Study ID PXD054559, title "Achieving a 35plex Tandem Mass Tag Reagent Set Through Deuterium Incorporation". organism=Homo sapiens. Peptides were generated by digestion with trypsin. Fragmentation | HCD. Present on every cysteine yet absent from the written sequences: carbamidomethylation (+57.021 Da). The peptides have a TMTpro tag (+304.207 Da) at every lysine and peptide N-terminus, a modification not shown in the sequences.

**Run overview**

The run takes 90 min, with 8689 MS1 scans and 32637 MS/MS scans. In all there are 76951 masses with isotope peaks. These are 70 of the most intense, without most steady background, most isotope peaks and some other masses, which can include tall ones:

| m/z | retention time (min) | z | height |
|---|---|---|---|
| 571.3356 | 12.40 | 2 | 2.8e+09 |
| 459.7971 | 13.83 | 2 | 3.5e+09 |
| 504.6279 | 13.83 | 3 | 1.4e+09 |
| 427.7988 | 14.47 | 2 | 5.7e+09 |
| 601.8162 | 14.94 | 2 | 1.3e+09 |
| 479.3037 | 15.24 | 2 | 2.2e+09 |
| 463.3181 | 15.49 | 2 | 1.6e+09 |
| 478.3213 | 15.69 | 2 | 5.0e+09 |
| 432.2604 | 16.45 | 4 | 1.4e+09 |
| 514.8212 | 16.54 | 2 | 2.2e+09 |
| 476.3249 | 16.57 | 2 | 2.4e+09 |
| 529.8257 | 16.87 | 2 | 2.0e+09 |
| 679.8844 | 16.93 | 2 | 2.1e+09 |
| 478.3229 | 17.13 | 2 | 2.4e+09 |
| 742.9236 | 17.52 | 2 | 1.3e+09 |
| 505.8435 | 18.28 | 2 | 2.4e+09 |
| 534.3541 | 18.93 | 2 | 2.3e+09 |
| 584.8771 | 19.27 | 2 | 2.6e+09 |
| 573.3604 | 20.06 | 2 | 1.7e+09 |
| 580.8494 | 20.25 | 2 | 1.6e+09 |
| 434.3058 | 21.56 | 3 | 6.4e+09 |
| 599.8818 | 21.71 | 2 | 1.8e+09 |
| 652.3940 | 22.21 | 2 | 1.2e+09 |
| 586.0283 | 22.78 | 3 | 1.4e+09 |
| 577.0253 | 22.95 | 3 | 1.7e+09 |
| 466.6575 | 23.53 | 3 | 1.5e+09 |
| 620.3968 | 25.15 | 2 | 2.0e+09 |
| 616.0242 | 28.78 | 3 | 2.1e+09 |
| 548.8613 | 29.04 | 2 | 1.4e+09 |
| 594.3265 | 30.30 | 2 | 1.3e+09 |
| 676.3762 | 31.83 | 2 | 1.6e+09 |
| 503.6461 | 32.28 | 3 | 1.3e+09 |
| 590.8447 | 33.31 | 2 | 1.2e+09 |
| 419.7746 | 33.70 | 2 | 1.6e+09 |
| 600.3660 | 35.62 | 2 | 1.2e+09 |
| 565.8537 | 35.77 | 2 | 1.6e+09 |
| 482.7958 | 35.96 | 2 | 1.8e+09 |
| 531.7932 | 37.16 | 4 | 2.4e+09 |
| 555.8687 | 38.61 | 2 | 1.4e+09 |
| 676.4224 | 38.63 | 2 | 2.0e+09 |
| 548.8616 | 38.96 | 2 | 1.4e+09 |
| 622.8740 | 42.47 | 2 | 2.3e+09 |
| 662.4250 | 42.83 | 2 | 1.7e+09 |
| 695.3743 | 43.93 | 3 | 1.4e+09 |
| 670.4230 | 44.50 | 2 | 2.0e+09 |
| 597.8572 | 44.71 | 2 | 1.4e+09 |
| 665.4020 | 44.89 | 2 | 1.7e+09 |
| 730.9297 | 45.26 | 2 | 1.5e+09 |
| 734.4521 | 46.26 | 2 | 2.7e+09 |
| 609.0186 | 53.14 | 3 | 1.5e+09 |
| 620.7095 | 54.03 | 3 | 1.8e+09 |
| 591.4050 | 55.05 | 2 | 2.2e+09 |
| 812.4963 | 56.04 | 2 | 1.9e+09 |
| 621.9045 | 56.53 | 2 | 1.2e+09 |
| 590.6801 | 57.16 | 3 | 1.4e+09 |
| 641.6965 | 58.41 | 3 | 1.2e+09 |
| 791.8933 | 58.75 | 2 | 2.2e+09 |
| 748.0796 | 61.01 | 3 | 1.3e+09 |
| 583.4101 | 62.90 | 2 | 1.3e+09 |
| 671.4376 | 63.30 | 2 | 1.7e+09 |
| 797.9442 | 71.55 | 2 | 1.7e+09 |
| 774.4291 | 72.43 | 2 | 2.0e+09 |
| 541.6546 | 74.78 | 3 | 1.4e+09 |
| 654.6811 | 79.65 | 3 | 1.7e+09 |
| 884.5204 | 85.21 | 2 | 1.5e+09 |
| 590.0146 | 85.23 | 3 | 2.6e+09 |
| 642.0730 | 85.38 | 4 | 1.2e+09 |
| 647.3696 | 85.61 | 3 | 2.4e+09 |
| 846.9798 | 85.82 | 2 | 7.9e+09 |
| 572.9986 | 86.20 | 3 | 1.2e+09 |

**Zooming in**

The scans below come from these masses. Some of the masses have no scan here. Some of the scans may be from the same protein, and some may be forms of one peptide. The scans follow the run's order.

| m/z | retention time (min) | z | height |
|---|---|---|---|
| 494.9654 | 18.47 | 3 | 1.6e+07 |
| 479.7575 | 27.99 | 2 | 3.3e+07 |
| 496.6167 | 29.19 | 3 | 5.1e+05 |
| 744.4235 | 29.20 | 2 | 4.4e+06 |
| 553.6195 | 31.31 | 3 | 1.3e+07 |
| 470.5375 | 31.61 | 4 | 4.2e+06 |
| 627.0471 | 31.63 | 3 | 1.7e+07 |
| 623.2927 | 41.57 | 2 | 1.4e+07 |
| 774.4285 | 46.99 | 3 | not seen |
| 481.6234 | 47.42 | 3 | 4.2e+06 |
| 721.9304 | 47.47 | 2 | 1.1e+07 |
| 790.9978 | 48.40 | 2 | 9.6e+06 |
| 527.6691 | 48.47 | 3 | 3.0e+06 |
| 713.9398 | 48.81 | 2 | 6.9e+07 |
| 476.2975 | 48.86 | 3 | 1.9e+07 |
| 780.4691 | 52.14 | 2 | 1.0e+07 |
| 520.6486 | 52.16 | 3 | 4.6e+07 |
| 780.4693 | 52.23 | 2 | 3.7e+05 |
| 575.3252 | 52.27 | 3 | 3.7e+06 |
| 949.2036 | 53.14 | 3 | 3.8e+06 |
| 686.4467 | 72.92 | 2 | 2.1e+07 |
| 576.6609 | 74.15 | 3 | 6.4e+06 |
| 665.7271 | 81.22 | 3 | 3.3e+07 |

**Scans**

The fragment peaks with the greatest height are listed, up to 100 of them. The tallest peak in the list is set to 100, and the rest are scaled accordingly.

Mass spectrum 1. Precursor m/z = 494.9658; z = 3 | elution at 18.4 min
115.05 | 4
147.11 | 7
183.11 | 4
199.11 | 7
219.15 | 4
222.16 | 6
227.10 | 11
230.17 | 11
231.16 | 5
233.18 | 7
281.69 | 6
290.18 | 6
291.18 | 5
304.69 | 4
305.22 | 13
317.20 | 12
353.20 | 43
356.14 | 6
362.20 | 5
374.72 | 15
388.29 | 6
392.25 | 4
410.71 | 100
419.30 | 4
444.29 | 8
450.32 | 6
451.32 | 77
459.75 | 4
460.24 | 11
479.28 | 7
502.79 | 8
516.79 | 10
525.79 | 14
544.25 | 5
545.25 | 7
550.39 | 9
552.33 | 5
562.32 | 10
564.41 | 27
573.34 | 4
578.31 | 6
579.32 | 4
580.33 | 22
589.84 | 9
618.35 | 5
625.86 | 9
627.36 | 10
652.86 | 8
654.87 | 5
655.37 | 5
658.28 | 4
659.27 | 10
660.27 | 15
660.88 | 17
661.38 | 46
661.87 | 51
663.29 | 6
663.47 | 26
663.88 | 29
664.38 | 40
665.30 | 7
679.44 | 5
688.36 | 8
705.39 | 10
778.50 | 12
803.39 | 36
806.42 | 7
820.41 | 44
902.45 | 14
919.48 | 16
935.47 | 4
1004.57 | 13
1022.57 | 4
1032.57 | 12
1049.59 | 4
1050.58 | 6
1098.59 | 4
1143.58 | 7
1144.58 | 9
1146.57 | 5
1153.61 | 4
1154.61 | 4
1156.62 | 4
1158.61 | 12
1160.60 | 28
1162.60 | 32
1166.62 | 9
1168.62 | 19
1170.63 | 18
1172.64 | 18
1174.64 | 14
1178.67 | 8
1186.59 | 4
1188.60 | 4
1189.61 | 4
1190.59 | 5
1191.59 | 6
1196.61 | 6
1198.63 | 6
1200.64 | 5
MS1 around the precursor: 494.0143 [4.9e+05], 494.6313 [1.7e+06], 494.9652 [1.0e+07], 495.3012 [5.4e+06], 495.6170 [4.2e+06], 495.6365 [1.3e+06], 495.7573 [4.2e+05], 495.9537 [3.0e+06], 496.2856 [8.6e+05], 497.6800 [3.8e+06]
Ions assigned: 410.71: b4++, 451.32: y1, 820.41: b4, 353.20: b3++, 803.39: b4-NH3, 564.41: y2, 663.47: y3, 919.48: b5, 902.45: b5-NH3, 305.22: cleaved tag, 1004.57: y6-H2O, 1032.57: b6, 778.50: y4, 460.24: b5++, 705.39: b3, 516.79: b6++, 502.79: y6-H2O++, 688.36: b3-NH3, 231.16: b1++, 573.34: b2-NH3, 1022.57: y6
First choice: REDDVIK
Assignment confidence: confident

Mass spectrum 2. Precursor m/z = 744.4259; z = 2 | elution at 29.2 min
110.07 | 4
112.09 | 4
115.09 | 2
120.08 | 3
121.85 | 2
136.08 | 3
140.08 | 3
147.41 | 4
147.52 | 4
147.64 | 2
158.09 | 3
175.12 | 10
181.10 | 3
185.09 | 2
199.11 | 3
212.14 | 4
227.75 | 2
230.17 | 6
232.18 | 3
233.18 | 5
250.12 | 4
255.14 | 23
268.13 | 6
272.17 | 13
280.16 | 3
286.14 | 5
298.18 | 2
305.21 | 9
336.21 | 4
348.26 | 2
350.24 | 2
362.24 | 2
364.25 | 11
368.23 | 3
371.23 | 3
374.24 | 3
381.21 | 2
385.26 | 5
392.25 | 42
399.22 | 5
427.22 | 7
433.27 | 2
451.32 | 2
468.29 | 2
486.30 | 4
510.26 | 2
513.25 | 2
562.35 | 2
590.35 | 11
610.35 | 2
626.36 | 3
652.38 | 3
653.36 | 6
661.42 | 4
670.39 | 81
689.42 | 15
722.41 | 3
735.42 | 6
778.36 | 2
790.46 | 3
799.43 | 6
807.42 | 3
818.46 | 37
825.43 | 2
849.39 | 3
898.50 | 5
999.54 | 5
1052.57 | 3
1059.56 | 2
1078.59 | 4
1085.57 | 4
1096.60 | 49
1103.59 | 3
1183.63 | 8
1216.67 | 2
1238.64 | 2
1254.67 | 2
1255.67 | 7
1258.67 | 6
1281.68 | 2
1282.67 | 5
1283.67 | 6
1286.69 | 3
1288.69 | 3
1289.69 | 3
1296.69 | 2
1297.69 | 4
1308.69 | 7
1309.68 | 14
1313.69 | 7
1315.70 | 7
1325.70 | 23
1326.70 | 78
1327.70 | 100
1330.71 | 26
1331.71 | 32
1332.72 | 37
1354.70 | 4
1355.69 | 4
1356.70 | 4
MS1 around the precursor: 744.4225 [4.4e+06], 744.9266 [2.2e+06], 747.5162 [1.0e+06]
Ions assigned: 670.39: y6, 1096.60: y10, 392.25: b1, 818.46: b5, 255.14: y2-NH3, 689.42: b4, 272.17: y2, 364.25: a1, 590.35: b3, 175.12: y1, 305.21: cleaved tag, 427.22: int(PTVE), 799.43: y7, 268.13: int(PST-H2O), 735.42: precursor-H2O++, 653.36: y6-NH3, 898.50: y8, 385.26: y3, 286.14: int(PST), 399.22: int(PSTL), 999.54: y9, 1085.57: b8-H2O, 661.42: a4, 112.09: immonium R-NH3, 486.30: y4, 1078.59: y10-H2O, 158.09: y1-NH3, 652.38: y6-H2O, 280.16: int(PTV-H2O), 368.23: y3-NH3, 1103.59: b8, 790.46: a5, 1216.67: b9, 298.18: int(PTV), 562.35: a3, 468.29: y4-H2O
First choice: SPTVEPSTLPR
Assignment confidence: confident

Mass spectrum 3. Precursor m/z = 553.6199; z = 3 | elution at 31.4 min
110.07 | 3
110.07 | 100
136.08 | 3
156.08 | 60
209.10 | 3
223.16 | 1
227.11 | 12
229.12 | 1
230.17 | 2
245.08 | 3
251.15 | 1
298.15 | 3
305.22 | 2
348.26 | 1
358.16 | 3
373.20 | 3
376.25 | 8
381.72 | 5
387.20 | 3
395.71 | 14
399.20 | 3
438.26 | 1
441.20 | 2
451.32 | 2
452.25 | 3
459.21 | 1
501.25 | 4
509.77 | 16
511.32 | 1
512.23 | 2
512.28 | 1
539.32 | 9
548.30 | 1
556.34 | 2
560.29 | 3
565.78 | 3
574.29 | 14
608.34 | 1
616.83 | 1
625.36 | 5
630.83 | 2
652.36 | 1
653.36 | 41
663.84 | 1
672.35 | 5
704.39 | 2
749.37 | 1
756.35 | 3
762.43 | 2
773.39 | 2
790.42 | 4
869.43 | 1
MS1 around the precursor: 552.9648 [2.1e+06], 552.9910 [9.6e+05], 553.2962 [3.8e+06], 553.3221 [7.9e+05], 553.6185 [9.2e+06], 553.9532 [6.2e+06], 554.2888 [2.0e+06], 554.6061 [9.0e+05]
Ions assigned: 110.07: immonium H, 156.08: y1, 653.36: b3, 509.77: b6++, 574.29: b7++, 395.71: b4++, 227.11: y2, 539.32: b2, 376.25: b1, 672.35: b9-H2O++, 625.36: a3, 790.42: b4, 501.25: b6-NH3++, 298.15: y3, 209.10: y2-H2O, 136.08: immonium Y, 387.20: b4-NH3++, 756.35: y7, 452.25: b5++, 565.78: b7-NH3++, 245.08: int(DE), 399.20: y4, 358.16: int(LDE), 305.22: cleaved tag, 773.39: b4-NH3, 630.83: b8++, 762.43: a4, 348.26: a1, 511.32: a2, 459.21: int(DELT), 229.12: int(LD), 869.43: y8, 223.16: int(HL-CO), 251.15: int(HL), 512.28: y5
First choice: AYNHLDELTAAH
Assignment confidence: confident

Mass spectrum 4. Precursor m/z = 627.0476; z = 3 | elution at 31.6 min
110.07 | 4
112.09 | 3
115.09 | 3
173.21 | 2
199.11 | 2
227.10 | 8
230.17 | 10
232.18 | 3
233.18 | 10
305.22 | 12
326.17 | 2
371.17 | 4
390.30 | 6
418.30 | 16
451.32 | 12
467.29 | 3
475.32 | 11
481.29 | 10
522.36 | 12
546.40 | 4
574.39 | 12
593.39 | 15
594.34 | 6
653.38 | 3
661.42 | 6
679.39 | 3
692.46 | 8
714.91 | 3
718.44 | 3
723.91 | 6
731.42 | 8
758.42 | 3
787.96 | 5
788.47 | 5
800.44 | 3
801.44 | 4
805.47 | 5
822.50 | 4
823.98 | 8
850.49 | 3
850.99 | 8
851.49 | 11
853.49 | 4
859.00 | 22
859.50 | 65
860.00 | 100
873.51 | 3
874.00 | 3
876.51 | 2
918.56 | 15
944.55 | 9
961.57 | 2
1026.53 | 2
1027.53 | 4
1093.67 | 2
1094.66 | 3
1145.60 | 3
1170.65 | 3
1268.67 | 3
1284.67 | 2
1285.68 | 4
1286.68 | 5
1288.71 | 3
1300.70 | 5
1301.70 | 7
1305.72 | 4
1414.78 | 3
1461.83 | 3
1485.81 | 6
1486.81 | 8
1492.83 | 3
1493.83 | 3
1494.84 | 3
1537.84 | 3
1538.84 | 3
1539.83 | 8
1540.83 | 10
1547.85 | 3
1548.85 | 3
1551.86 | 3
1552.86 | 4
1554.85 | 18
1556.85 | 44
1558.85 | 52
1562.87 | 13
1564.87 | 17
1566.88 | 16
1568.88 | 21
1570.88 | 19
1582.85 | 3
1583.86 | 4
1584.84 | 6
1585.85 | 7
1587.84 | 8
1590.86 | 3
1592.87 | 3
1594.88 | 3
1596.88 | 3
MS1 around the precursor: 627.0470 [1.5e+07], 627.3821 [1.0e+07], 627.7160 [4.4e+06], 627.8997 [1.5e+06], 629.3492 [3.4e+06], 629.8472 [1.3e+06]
Ions assigned: 418.30: b1, 593.39: y3, 918.56: y6, 305.22: cleaved tag, 451.32: y1, 522.36: y2, 574.39: b3, 475.32: b2, 481.29: b7++, 944.55: b7-NH3, 692.46: y4, 731.42: y12++, 390.30: a1, 594.34: b9++, 661.42: b4, 805.47: b6, 546.40: a3, 679.39: b11++, 714.91: b12++, 1288.71: y10-NH3, 1170.65: b9-NH3, 112.09: immonium R-NH3, 718.44: b5, 653.38: y10++, 1461.83: y12, 326.17: int(PEV), 961.57: b7
First choice: LGVSGSRPEVAAK
Assignment confidence: confident

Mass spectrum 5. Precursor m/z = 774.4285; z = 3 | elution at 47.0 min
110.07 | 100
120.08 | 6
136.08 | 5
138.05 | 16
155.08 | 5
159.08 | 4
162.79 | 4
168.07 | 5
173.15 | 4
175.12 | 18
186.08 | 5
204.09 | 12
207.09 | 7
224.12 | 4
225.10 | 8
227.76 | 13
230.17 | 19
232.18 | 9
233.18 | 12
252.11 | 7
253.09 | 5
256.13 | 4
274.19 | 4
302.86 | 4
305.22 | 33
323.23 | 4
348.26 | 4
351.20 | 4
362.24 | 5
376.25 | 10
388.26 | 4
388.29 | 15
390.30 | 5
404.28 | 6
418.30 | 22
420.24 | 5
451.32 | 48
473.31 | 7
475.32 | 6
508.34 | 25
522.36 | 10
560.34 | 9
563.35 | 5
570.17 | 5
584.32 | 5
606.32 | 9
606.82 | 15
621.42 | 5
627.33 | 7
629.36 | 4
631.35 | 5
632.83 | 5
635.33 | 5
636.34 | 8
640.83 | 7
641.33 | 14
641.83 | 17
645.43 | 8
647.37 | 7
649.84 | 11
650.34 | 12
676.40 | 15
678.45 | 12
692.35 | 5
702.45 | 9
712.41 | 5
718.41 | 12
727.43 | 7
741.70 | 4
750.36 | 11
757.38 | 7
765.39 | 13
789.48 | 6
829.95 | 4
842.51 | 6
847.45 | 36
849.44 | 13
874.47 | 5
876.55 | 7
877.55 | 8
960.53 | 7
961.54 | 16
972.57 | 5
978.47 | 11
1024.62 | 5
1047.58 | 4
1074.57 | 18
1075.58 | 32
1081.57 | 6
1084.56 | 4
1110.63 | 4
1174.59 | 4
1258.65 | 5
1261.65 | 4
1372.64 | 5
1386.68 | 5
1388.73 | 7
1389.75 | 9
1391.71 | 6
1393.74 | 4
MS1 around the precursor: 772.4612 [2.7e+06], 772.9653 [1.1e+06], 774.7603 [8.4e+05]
Ions assigned: 110.07: immonium H, 451.32: y1, 847.45: b6, 305.22: cleaved tag, 508.34: y2, 1074.57: b8, 718.41: b5, 678.45: y4, 650.34: b10++ iso1, 649.84: b10++, 606.32: b9++, 560.34: b3, 877.55: y6 iso1, 960.53: b7, 640.83: b10-H2O++, 647.37: b4, 876.55: y6, 473.31: b2, 120.08: immonium F, 621.42: y3, 256.13: int(TPG), 629.36: b4-H2O
First choice: PASSAEINHSFTPGLGK
Assignment confidence: confident

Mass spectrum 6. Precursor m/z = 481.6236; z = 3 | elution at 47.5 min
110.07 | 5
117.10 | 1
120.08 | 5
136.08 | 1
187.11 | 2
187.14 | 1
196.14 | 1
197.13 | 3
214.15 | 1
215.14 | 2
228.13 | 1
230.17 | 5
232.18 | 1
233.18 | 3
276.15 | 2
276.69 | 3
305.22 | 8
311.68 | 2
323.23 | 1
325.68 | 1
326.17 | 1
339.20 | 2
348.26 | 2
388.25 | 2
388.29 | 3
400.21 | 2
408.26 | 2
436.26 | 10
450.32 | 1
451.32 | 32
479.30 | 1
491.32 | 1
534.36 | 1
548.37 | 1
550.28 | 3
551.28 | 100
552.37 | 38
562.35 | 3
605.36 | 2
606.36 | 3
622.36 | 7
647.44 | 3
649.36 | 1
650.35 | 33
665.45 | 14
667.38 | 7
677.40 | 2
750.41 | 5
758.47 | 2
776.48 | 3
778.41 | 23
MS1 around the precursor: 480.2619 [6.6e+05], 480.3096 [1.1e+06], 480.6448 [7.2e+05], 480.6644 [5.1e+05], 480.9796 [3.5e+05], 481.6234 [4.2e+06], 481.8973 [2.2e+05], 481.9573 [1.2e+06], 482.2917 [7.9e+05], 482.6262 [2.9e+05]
Ions assigned: 551.28: b2, 552.37: y2, 650.35: b3, 451.32: y1, 778.41: b4, 665.45: y3, 436.26: b1, 305.22: cleaved tag, 622.36: a3, 750.41: a4, 647.44: y3-H2O, 776.48: y4-NH3, 197.13: int(LT-H2O), 276.69: y2++, 408.26: a1, 215.14: int(LT), 388.25: y4-H2O++, 187.14: int(LT-CO), 534.36: y2-H2O, 228.13: int(VQ)
First choice: MDVQLTK
Assignment confidence: confident

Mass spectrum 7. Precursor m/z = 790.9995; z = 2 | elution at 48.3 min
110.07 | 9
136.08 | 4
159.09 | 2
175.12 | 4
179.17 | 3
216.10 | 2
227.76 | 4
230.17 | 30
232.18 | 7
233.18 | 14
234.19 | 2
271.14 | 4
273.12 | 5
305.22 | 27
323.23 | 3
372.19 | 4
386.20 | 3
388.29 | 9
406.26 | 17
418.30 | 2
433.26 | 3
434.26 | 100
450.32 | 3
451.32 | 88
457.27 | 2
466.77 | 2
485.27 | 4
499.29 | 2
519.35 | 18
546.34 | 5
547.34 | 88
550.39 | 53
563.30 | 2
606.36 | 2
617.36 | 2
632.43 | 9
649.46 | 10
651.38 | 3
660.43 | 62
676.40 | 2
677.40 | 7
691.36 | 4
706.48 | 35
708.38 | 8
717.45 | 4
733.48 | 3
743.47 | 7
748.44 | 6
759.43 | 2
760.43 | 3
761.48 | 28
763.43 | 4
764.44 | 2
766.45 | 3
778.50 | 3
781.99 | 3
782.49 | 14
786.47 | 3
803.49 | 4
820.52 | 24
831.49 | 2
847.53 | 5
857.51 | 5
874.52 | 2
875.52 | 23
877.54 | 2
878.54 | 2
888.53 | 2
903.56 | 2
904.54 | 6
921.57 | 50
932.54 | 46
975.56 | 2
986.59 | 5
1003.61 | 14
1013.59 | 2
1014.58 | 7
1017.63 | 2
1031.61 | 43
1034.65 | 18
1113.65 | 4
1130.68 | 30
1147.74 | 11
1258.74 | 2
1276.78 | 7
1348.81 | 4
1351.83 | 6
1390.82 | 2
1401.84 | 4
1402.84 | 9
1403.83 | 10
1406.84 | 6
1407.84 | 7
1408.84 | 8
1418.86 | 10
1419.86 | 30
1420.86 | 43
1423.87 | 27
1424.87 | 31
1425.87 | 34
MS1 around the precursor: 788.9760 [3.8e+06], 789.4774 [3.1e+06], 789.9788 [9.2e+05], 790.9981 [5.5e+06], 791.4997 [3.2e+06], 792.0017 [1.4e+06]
Ions assigned: 434.26: b1, 547.34: b2, 451.32: y1, 660.43: b3, 550.39: y2, 921.57: y6, 932.54: b6, 1031.61: b7, 706.48: y4, 1130.68: b8, 761.48: b4, 305.22: cleaved tag, 820.52: y5, 875.52: b5, 1034.65: y7, 519.35: a2, 406.26: a1, 1003.61: a7, 782.49: precursor-NH3++, 1147.74: y8, 649.46: y3, 632.43: a3, 1014.58: b7-NH3, 743.47: b4-H2O, 904.54: y6-NH3, 857.51: b5-H2O, 847.53: a5, 273.12: int(TNG), 1113.65: b8-NH3, 271.14: int(NGV), 372.19: int(TNGV), 803.49: y5-NH3, 733.48: a4, 781.99: precursor-H2O++, 386.20: int(ITNG), 903.56: y6-H2O, 1013.59: b7-H2O, 216.10: int(TN), 1017.63: y7-NH3
First choice: EIITNGVVK
Assignment confidence: confident

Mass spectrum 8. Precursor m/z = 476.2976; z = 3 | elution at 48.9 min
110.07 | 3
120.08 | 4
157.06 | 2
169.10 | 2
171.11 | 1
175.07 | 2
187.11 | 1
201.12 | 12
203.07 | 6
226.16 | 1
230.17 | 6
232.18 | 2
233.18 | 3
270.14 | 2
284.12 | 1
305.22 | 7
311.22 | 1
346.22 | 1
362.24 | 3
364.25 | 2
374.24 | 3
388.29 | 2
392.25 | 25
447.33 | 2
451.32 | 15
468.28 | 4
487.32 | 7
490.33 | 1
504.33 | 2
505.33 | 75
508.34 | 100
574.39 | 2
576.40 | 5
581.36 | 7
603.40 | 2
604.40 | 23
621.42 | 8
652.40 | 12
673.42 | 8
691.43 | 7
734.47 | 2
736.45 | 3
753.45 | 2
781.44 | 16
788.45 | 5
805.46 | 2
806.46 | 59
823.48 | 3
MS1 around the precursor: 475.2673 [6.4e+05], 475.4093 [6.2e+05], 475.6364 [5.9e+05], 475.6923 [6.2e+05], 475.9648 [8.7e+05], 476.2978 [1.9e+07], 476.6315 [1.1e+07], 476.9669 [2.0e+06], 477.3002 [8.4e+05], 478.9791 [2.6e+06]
Ions assigned: 508.34: y2, 505.33: b2, 806.46: b5, 392.25: b1, 604.40: b3, 451.32: y1, 621.42: y3, 673.42: b4-H2O, 305.22: cleaved tag, 487.32: b2-H2O, 691.43: b4, 203.07: int(SD), 576.40: a3, 788.45: b5-H2O, 823.48: y5, 736.45: y4, 175.07: int(SD-CO), 364.25: a1, 169.10: int(VS-H2O), 311.22: y3++, 187.11: int(VS), 226.16: y1++, 171.11: int(IG), 490.33: y2-H2O
First choice: SLVSDIGK
Assignment confidence: confident

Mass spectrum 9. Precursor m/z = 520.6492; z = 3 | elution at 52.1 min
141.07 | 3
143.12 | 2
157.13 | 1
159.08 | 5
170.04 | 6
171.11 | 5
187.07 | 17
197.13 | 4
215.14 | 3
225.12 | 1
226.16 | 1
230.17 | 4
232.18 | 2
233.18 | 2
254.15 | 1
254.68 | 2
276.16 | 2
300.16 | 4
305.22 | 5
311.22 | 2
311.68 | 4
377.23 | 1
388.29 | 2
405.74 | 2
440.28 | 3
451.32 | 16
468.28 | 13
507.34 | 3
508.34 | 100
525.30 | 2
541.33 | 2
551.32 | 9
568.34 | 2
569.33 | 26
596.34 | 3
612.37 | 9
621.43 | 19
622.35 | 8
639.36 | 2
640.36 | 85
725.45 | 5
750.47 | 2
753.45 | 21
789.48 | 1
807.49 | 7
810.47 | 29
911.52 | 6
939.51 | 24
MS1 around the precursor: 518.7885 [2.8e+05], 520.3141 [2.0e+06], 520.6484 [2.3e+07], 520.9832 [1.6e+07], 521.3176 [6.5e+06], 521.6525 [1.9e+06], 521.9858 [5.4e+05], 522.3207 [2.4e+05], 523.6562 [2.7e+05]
Ions assigned: 508.34: y2, 640.36: b3, 810.47: b5, 569.33: b2, 939.51: b6, 753.45: b4, 621.43: y3, 187.07: int(GE), 451.32: y1, 468.28: b1, 551.32: b2-H2O, 612.37: a3, 622.35: b3-H2O, 807.49: y5, 911.52: a6, 171.11: int(IG), 725.45: a4, 305.22: cleaved tag, 159.08: int(GE-CO), 300.16: int(IGE), 440.28: a1, 750.47: y4, 541.33: a2, 311.22: y3++, 254.68: y2++, 143.12: int(IG-CO), 226.16: y1++, 789.48: y5-H2O
First choice: YTAIGELGK
Assignment confidence: confident

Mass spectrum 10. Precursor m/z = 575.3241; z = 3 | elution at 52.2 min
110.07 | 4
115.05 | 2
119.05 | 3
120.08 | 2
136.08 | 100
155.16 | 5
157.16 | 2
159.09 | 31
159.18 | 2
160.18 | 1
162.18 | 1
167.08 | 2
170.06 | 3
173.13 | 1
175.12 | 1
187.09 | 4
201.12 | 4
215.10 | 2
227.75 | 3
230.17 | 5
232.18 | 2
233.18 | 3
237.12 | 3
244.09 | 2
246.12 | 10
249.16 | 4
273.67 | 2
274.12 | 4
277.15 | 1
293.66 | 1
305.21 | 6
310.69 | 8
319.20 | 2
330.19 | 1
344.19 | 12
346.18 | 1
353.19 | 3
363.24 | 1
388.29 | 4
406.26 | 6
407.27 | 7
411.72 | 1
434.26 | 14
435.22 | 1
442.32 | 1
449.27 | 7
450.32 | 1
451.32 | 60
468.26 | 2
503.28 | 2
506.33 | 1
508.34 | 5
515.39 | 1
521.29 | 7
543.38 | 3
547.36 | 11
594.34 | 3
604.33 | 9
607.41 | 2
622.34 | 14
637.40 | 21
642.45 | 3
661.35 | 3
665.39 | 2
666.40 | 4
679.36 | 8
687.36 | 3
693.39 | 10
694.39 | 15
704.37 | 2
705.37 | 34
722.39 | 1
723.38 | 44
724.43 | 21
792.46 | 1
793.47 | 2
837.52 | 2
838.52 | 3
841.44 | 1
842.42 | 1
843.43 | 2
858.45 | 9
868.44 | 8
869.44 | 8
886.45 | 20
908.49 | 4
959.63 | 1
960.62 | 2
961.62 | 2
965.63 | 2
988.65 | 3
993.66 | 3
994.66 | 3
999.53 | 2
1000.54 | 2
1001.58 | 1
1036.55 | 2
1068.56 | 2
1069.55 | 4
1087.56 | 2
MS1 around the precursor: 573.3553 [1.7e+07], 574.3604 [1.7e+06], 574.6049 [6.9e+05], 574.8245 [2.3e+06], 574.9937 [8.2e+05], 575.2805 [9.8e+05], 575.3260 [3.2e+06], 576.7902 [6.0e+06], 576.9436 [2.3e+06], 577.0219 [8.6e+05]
Ions assigned: 136.08: immonium Y, 451.32: y1, 723.38: b4, 705.37: b4-H2O, 159.09: immonium W, 637.40: y2, 724.43: y3, 886.45: b5, 622.34: b3, 434.26: b1, 246.12: int(SW-CO), 604.33: b3-H2O, 858.45: a5, 869.44: b5-H2O iso1, 310.69: y2-NH3++, 868.44: b5-H2O, 521.29: b2, 305.21: cleaved tag, 406.26: a1, 274.12: int(SW), 249.16: int(YI-CO), 201.12: int(IS), 1069.55: b7-H2O iso1, 838.52: y4 iso1, 594.34: a3, 837.52: y4, 319.20: y2++, 503.28: b2-H2O, 1068.56: b7-H2O, 1000.54: b6 iso1, 999.53: b6, 173.13: int(IS-CO), 277.15: int(YI)
First choice: ESTTYISWK with an M+1 precursor
Assignment confidence: confident

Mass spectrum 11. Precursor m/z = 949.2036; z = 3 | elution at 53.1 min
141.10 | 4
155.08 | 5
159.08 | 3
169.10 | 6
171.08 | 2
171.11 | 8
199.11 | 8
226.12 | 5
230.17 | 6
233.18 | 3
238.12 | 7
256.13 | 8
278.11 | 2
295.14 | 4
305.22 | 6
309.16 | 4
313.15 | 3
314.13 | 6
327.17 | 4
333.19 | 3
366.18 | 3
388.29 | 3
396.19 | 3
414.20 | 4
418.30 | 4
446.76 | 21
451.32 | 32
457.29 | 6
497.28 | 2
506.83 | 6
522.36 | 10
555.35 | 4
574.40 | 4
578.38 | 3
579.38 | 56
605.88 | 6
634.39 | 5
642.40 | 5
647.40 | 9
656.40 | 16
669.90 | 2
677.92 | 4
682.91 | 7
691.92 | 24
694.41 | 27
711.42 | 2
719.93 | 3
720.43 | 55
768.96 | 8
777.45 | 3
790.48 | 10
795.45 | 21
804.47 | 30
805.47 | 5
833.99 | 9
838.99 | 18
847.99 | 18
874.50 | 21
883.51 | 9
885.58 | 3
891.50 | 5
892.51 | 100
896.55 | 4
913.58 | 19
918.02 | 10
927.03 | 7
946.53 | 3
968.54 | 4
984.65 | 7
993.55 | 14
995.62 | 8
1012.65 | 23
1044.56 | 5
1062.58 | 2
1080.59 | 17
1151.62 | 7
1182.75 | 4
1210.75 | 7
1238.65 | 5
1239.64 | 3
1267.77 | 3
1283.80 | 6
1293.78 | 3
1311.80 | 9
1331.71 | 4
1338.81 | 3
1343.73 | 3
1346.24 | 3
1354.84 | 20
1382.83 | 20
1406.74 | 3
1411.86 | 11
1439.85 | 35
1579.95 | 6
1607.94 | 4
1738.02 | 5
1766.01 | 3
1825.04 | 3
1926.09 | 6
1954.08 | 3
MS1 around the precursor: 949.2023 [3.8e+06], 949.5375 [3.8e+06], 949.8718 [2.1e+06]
Ions assigned: 892.51: y6, 579.38: y3, 720.43: b11++, 1439.85: b11, 451.32: y1, 804.47: b13++, 694.41: y4, 691.92: b10++, 1012.65: b6, 795.45: y5, 446.76: y6++, 874.50: y6-H2O, 1382.83: b10, 1354.84: a10, 913.58: b5, 838.99: b14-H2O++, 847.99: b14++, 1080.59: y8, 656.40: b9++, 993.55: y7, 1411.86: a11, 522.36: y2, 918.02: b16-H2O++, 1311.80: b9, 647.40: b9-H2O++, 883.51: b15++, 995.62: b6-NH3, 171.11: int(PT-CO), 768.96: b12++, 199.11: int(PT), 256.13: int(PAS), 984.65: a6, 927.03: b16++, 682.91: b10-H2O++, 1151.62: y9, 238.12: int(PAS-H2O), 1210.75: b8, 1926.09: a17, 605.88: b8++, 506.83: b6++, 314.13: int(PTD), 305.22: cleaved tag, 1283.80: a9, 169.10: int(PA), 457.29: b5++, 1579.95: a13, 226.12: int(AGP), 1238.65: y10, 1738.02: a15, 155.08: int(GP), 896.55: b5-NH3, 574.40: b2, 327.17: int(TAGP), 141.10: int(PA-CO), 1182.75: a8, 968.54: b17-H2O++, 1607.94: b13, 414.20: int(PASAS), 555.35: b7++, 418.30: b1, 313.15: int(GPAS), 1766.01: b15, 885.58: a5, 159.08: int(AS), 777.45: y5-H2O, 1406.74: y12, 1954.08: b17, 1293.78: b9-H2O, 711.42: b11-H2O++, 497.28: y7++, 1062.58: y8-H2O
First choice: IRPLEVPTTAGPASASTPTDGAK
Assignment confidence: confident

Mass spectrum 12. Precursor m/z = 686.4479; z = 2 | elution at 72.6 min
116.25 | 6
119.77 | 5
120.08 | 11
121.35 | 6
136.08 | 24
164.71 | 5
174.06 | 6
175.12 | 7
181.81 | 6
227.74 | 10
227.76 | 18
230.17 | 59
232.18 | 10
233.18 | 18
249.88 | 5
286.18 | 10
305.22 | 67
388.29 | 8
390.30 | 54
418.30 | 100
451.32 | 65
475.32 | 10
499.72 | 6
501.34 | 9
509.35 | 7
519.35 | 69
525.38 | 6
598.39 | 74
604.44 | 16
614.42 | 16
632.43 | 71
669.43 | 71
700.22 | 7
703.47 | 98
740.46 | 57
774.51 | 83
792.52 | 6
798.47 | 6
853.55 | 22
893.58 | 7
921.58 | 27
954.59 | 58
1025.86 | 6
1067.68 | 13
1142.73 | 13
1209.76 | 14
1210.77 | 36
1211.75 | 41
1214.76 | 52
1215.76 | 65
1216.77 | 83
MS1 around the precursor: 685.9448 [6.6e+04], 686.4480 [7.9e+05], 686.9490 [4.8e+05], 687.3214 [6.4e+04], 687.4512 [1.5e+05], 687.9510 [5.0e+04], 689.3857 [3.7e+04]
Ions assigned: 418.30: b1, 703.47: b4, 774.51: b5, 598.39: y2, 669.43: y3, 632.43: b3, 519.35: b2, 305.22: cleaved tag, 451.32: y1, 954.59: y6, 740.46: y4, 390.30: a1, 921.58: b6, 853.55: y5, 614.42: b3-H2O, 604.44: a3, 120.08: immonium F, 286.18: int(TLA), 501.34: b2-H2O, 893.58: a6
First choice: ITLAAFK
Assignment confidence: confident

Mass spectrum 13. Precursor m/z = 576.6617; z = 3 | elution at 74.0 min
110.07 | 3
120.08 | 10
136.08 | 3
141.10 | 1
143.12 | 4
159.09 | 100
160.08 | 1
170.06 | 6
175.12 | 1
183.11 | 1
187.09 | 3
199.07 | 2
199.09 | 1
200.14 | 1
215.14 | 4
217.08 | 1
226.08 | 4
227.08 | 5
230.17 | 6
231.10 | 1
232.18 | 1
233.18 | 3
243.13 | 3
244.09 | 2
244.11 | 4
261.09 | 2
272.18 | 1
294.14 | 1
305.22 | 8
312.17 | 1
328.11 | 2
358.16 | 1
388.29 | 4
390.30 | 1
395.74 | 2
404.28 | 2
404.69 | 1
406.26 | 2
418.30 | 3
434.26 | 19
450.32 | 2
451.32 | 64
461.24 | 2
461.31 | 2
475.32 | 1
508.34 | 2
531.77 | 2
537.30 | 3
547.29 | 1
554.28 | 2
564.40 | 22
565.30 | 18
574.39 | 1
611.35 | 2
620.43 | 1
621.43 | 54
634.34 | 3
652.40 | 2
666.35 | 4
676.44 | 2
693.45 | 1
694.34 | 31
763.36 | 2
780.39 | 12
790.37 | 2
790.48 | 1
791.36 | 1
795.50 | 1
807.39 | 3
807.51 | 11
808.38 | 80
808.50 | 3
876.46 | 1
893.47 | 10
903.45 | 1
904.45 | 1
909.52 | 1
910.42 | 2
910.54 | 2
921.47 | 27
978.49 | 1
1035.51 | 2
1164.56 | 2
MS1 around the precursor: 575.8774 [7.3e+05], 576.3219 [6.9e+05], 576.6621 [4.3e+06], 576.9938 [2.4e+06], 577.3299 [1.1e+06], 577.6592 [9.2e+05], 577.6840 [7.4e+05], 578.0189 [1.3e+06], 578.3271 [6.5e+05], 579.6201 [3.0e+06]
Ions assigned: 159.09: immonium W, 808.38: b4, 451.32: y1, 621.43: y3, 694.34: b3, 921.47: b5, 564.40: y2, 434.26: b1, 565.30: b2, 780.39: a4, 807.51: y4, 893.47: a5, 305.22: cleaved tag, 244.11: int(WG), 666.35: a3, 226.08: int(EN-H2O), 537.30: a2, 395.74: y4-NH3++, 1164.56: b7, 406.26: a1, 790.37: b4-H2O, 244.09: int(EN), 261.09: int(ME), 547.29: b2-H2O, 791.36: b4-NH3, 904.45: b5-NH3, 790.48: y4-NH3, 903.45: b5-H2O
First choice: EMENLWGIK
Assignment confidence: confident

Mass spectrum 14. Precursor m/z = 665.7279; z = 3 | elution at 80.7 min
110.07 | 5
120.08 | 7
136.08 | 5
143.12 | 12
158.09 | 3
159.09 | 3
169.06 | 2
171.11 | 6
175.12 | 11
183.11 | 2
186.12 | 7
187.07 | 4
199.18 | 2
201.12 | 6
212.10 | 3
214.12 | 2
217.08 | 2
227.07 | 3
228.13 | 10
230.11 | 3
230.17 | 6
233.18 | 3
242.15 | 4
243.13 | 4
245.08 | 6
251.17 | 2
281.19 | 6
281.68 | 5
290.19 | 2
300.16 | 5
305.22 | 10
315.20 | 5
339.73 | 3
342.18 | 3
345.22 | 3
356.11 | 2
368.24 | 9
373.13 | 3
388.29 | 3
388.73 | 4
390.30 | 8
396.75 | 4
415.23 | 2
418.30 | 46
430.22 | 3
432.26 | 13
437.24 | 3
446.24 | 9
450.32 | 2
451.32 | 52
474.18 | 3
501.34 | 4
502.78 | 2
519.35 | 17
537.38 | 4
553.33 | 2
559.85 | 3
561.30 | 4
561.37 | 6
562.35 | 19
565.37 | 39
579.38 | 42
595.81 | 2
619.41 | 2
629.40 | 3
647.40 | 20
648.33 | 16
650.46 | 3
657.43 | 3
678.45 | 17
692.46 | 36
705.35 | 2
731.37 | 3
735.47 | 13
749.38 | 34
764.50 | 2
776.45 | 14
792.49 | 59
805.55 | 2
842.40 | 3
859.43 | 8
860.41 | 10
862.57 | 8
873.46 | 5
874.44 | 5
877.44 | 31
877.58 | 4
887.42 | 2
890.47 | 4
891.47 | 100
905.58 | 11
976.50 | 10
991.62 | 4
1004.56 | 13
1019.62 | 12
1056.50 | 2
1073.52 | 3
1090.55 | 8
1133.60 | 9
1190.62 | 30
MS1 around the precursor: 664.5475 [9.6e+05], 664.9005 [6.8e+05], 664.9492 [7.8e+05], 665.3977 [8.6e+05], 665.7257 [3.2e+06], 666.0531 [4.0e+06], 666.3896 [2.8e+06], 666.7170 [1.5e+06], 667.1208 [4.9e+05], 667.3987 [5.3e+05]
Ions assigned: 891.47: b5, 451.32: y1, 418.30: b1, 579.38: y2, 692.46: y3, 1190.62: b8, 647.40: b3, 562.35: y2-NH3, 519.35: b2, 776.45: b4, 1004.56: b6, 143.12: int(GI-CO), 305.22: cleaved tag, 1133.60: b7, 390.30: a1, 862.57: y5, 171.11: int(GI), 245.08: int(ED), 561.37: y2-H2O, 874.44: b5-NH3, 300.16: int(IEG), 281.68: y2-NH3++, 873.46: b5-H2O, 991.62: y6, 187.07: int(EG), 501.34: b2-H2O, 243.13: int(IE), 242.15: int(LQ), 474.18: int(TQED), 373.13: int(QED), 212.10: int(TQ-H2O), 230.11: int(TQ), 629.40: b3-H2O, 227.07: int(ED-H2O), 805.55: y4, 169.06: int(EG-H2O), 290.19: y2++, 619.41: a3, 217.08: int(ED-CO)
First choice: ITQEDIEGILQK
Assignment confidence: confident

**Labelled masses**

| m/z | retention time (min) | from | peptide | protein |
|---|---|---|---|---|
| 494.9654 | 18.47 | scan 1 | REDDVIK | TRUB1 |
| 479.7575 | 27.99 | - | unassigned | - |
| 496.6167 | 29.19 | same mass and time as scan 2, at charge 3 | SPTVEPSTLPR | KIAA1671 |
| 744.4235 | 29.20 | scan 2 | SPTVEPSTLPR | KIAA1671 |
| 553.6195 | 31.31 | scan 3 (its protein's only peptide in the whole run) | AYNHLDELTAAH | WRAP53 (rests on one peptide) |
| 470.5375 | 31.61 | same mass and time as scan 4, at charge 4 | LGVSGSRPEVAAK | KIAA1671 |
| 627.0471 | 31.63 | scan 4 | LGVSGSRPEVAAK | KIAA1671 |
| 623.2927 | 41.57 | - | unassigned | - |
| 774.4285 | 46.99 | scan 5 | PASSAEINHSFTPGLGK | KIAA1671 |
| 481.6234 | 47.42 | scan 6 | MDVQLTK | VPS13C |
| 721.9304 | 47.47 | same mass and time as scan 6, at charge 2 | MDVQLTK | VPS13C |
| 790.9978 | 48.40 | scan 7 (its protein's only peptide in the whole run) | EIITNGVVK | KHDC4 (rests on one peptide) |
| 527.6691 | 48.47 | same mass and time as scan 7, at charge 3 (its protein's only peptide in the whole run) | EIITNGVVK | KHDC4 (rests on one peptide) |
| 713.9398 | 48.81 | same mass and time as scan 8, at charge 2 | SLVSDIGK | TRUB1 |
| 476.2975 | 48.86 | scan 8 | SLVSDIGK | TRUB1 |
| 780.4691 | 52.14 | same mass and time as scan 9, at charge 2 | YTAIGELGK | TRUB1 |
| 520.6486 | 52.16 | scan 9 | YTAIGELGK | TRUB1 |
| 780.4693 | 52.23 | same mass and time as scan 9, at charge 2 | YTAIGELGK | TRUB1 |
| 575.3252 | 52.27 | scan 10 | ESTTYISWK with an M+1 precursor | VPS13C |
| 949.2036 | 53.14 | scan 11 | IRPLEVPTTAGPASASTPTDGAK | PRR12 |
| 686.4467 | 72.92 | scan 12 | ITLAAFK | USP47 (or a close relative) |
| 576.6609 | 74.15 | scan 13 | EMENLWGIK | VPS13C |
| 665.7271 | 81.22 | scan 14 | ITQEDIEGILQK | TRUB1 |

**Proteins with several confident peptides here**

- Scans 1, 8, 9 and 14: 4 peptides of Pseudouridylate synthase TRUB1 (TRUB1, Q8WWH5). These scans cover residues 149-157, 177-188, 257-264 and 341-347 of its 349 residues.
- Scans 2, 4 and 5: 3 peptides of Uncharacterized protein KIAA1671 (KIAA1671, Q9BY89). These scans cover residues 169-181, 1224-1234 and 1262-1278 of its 1806 residues.
- Scans 6, 10 and 13: 3 peptides of Intermembrane lipid transfer protein VPS13C (VPS13C, Q709C8). These scans cover residues 1292-1298, 2234-2242 and 2604-2612 of its 3753 residues.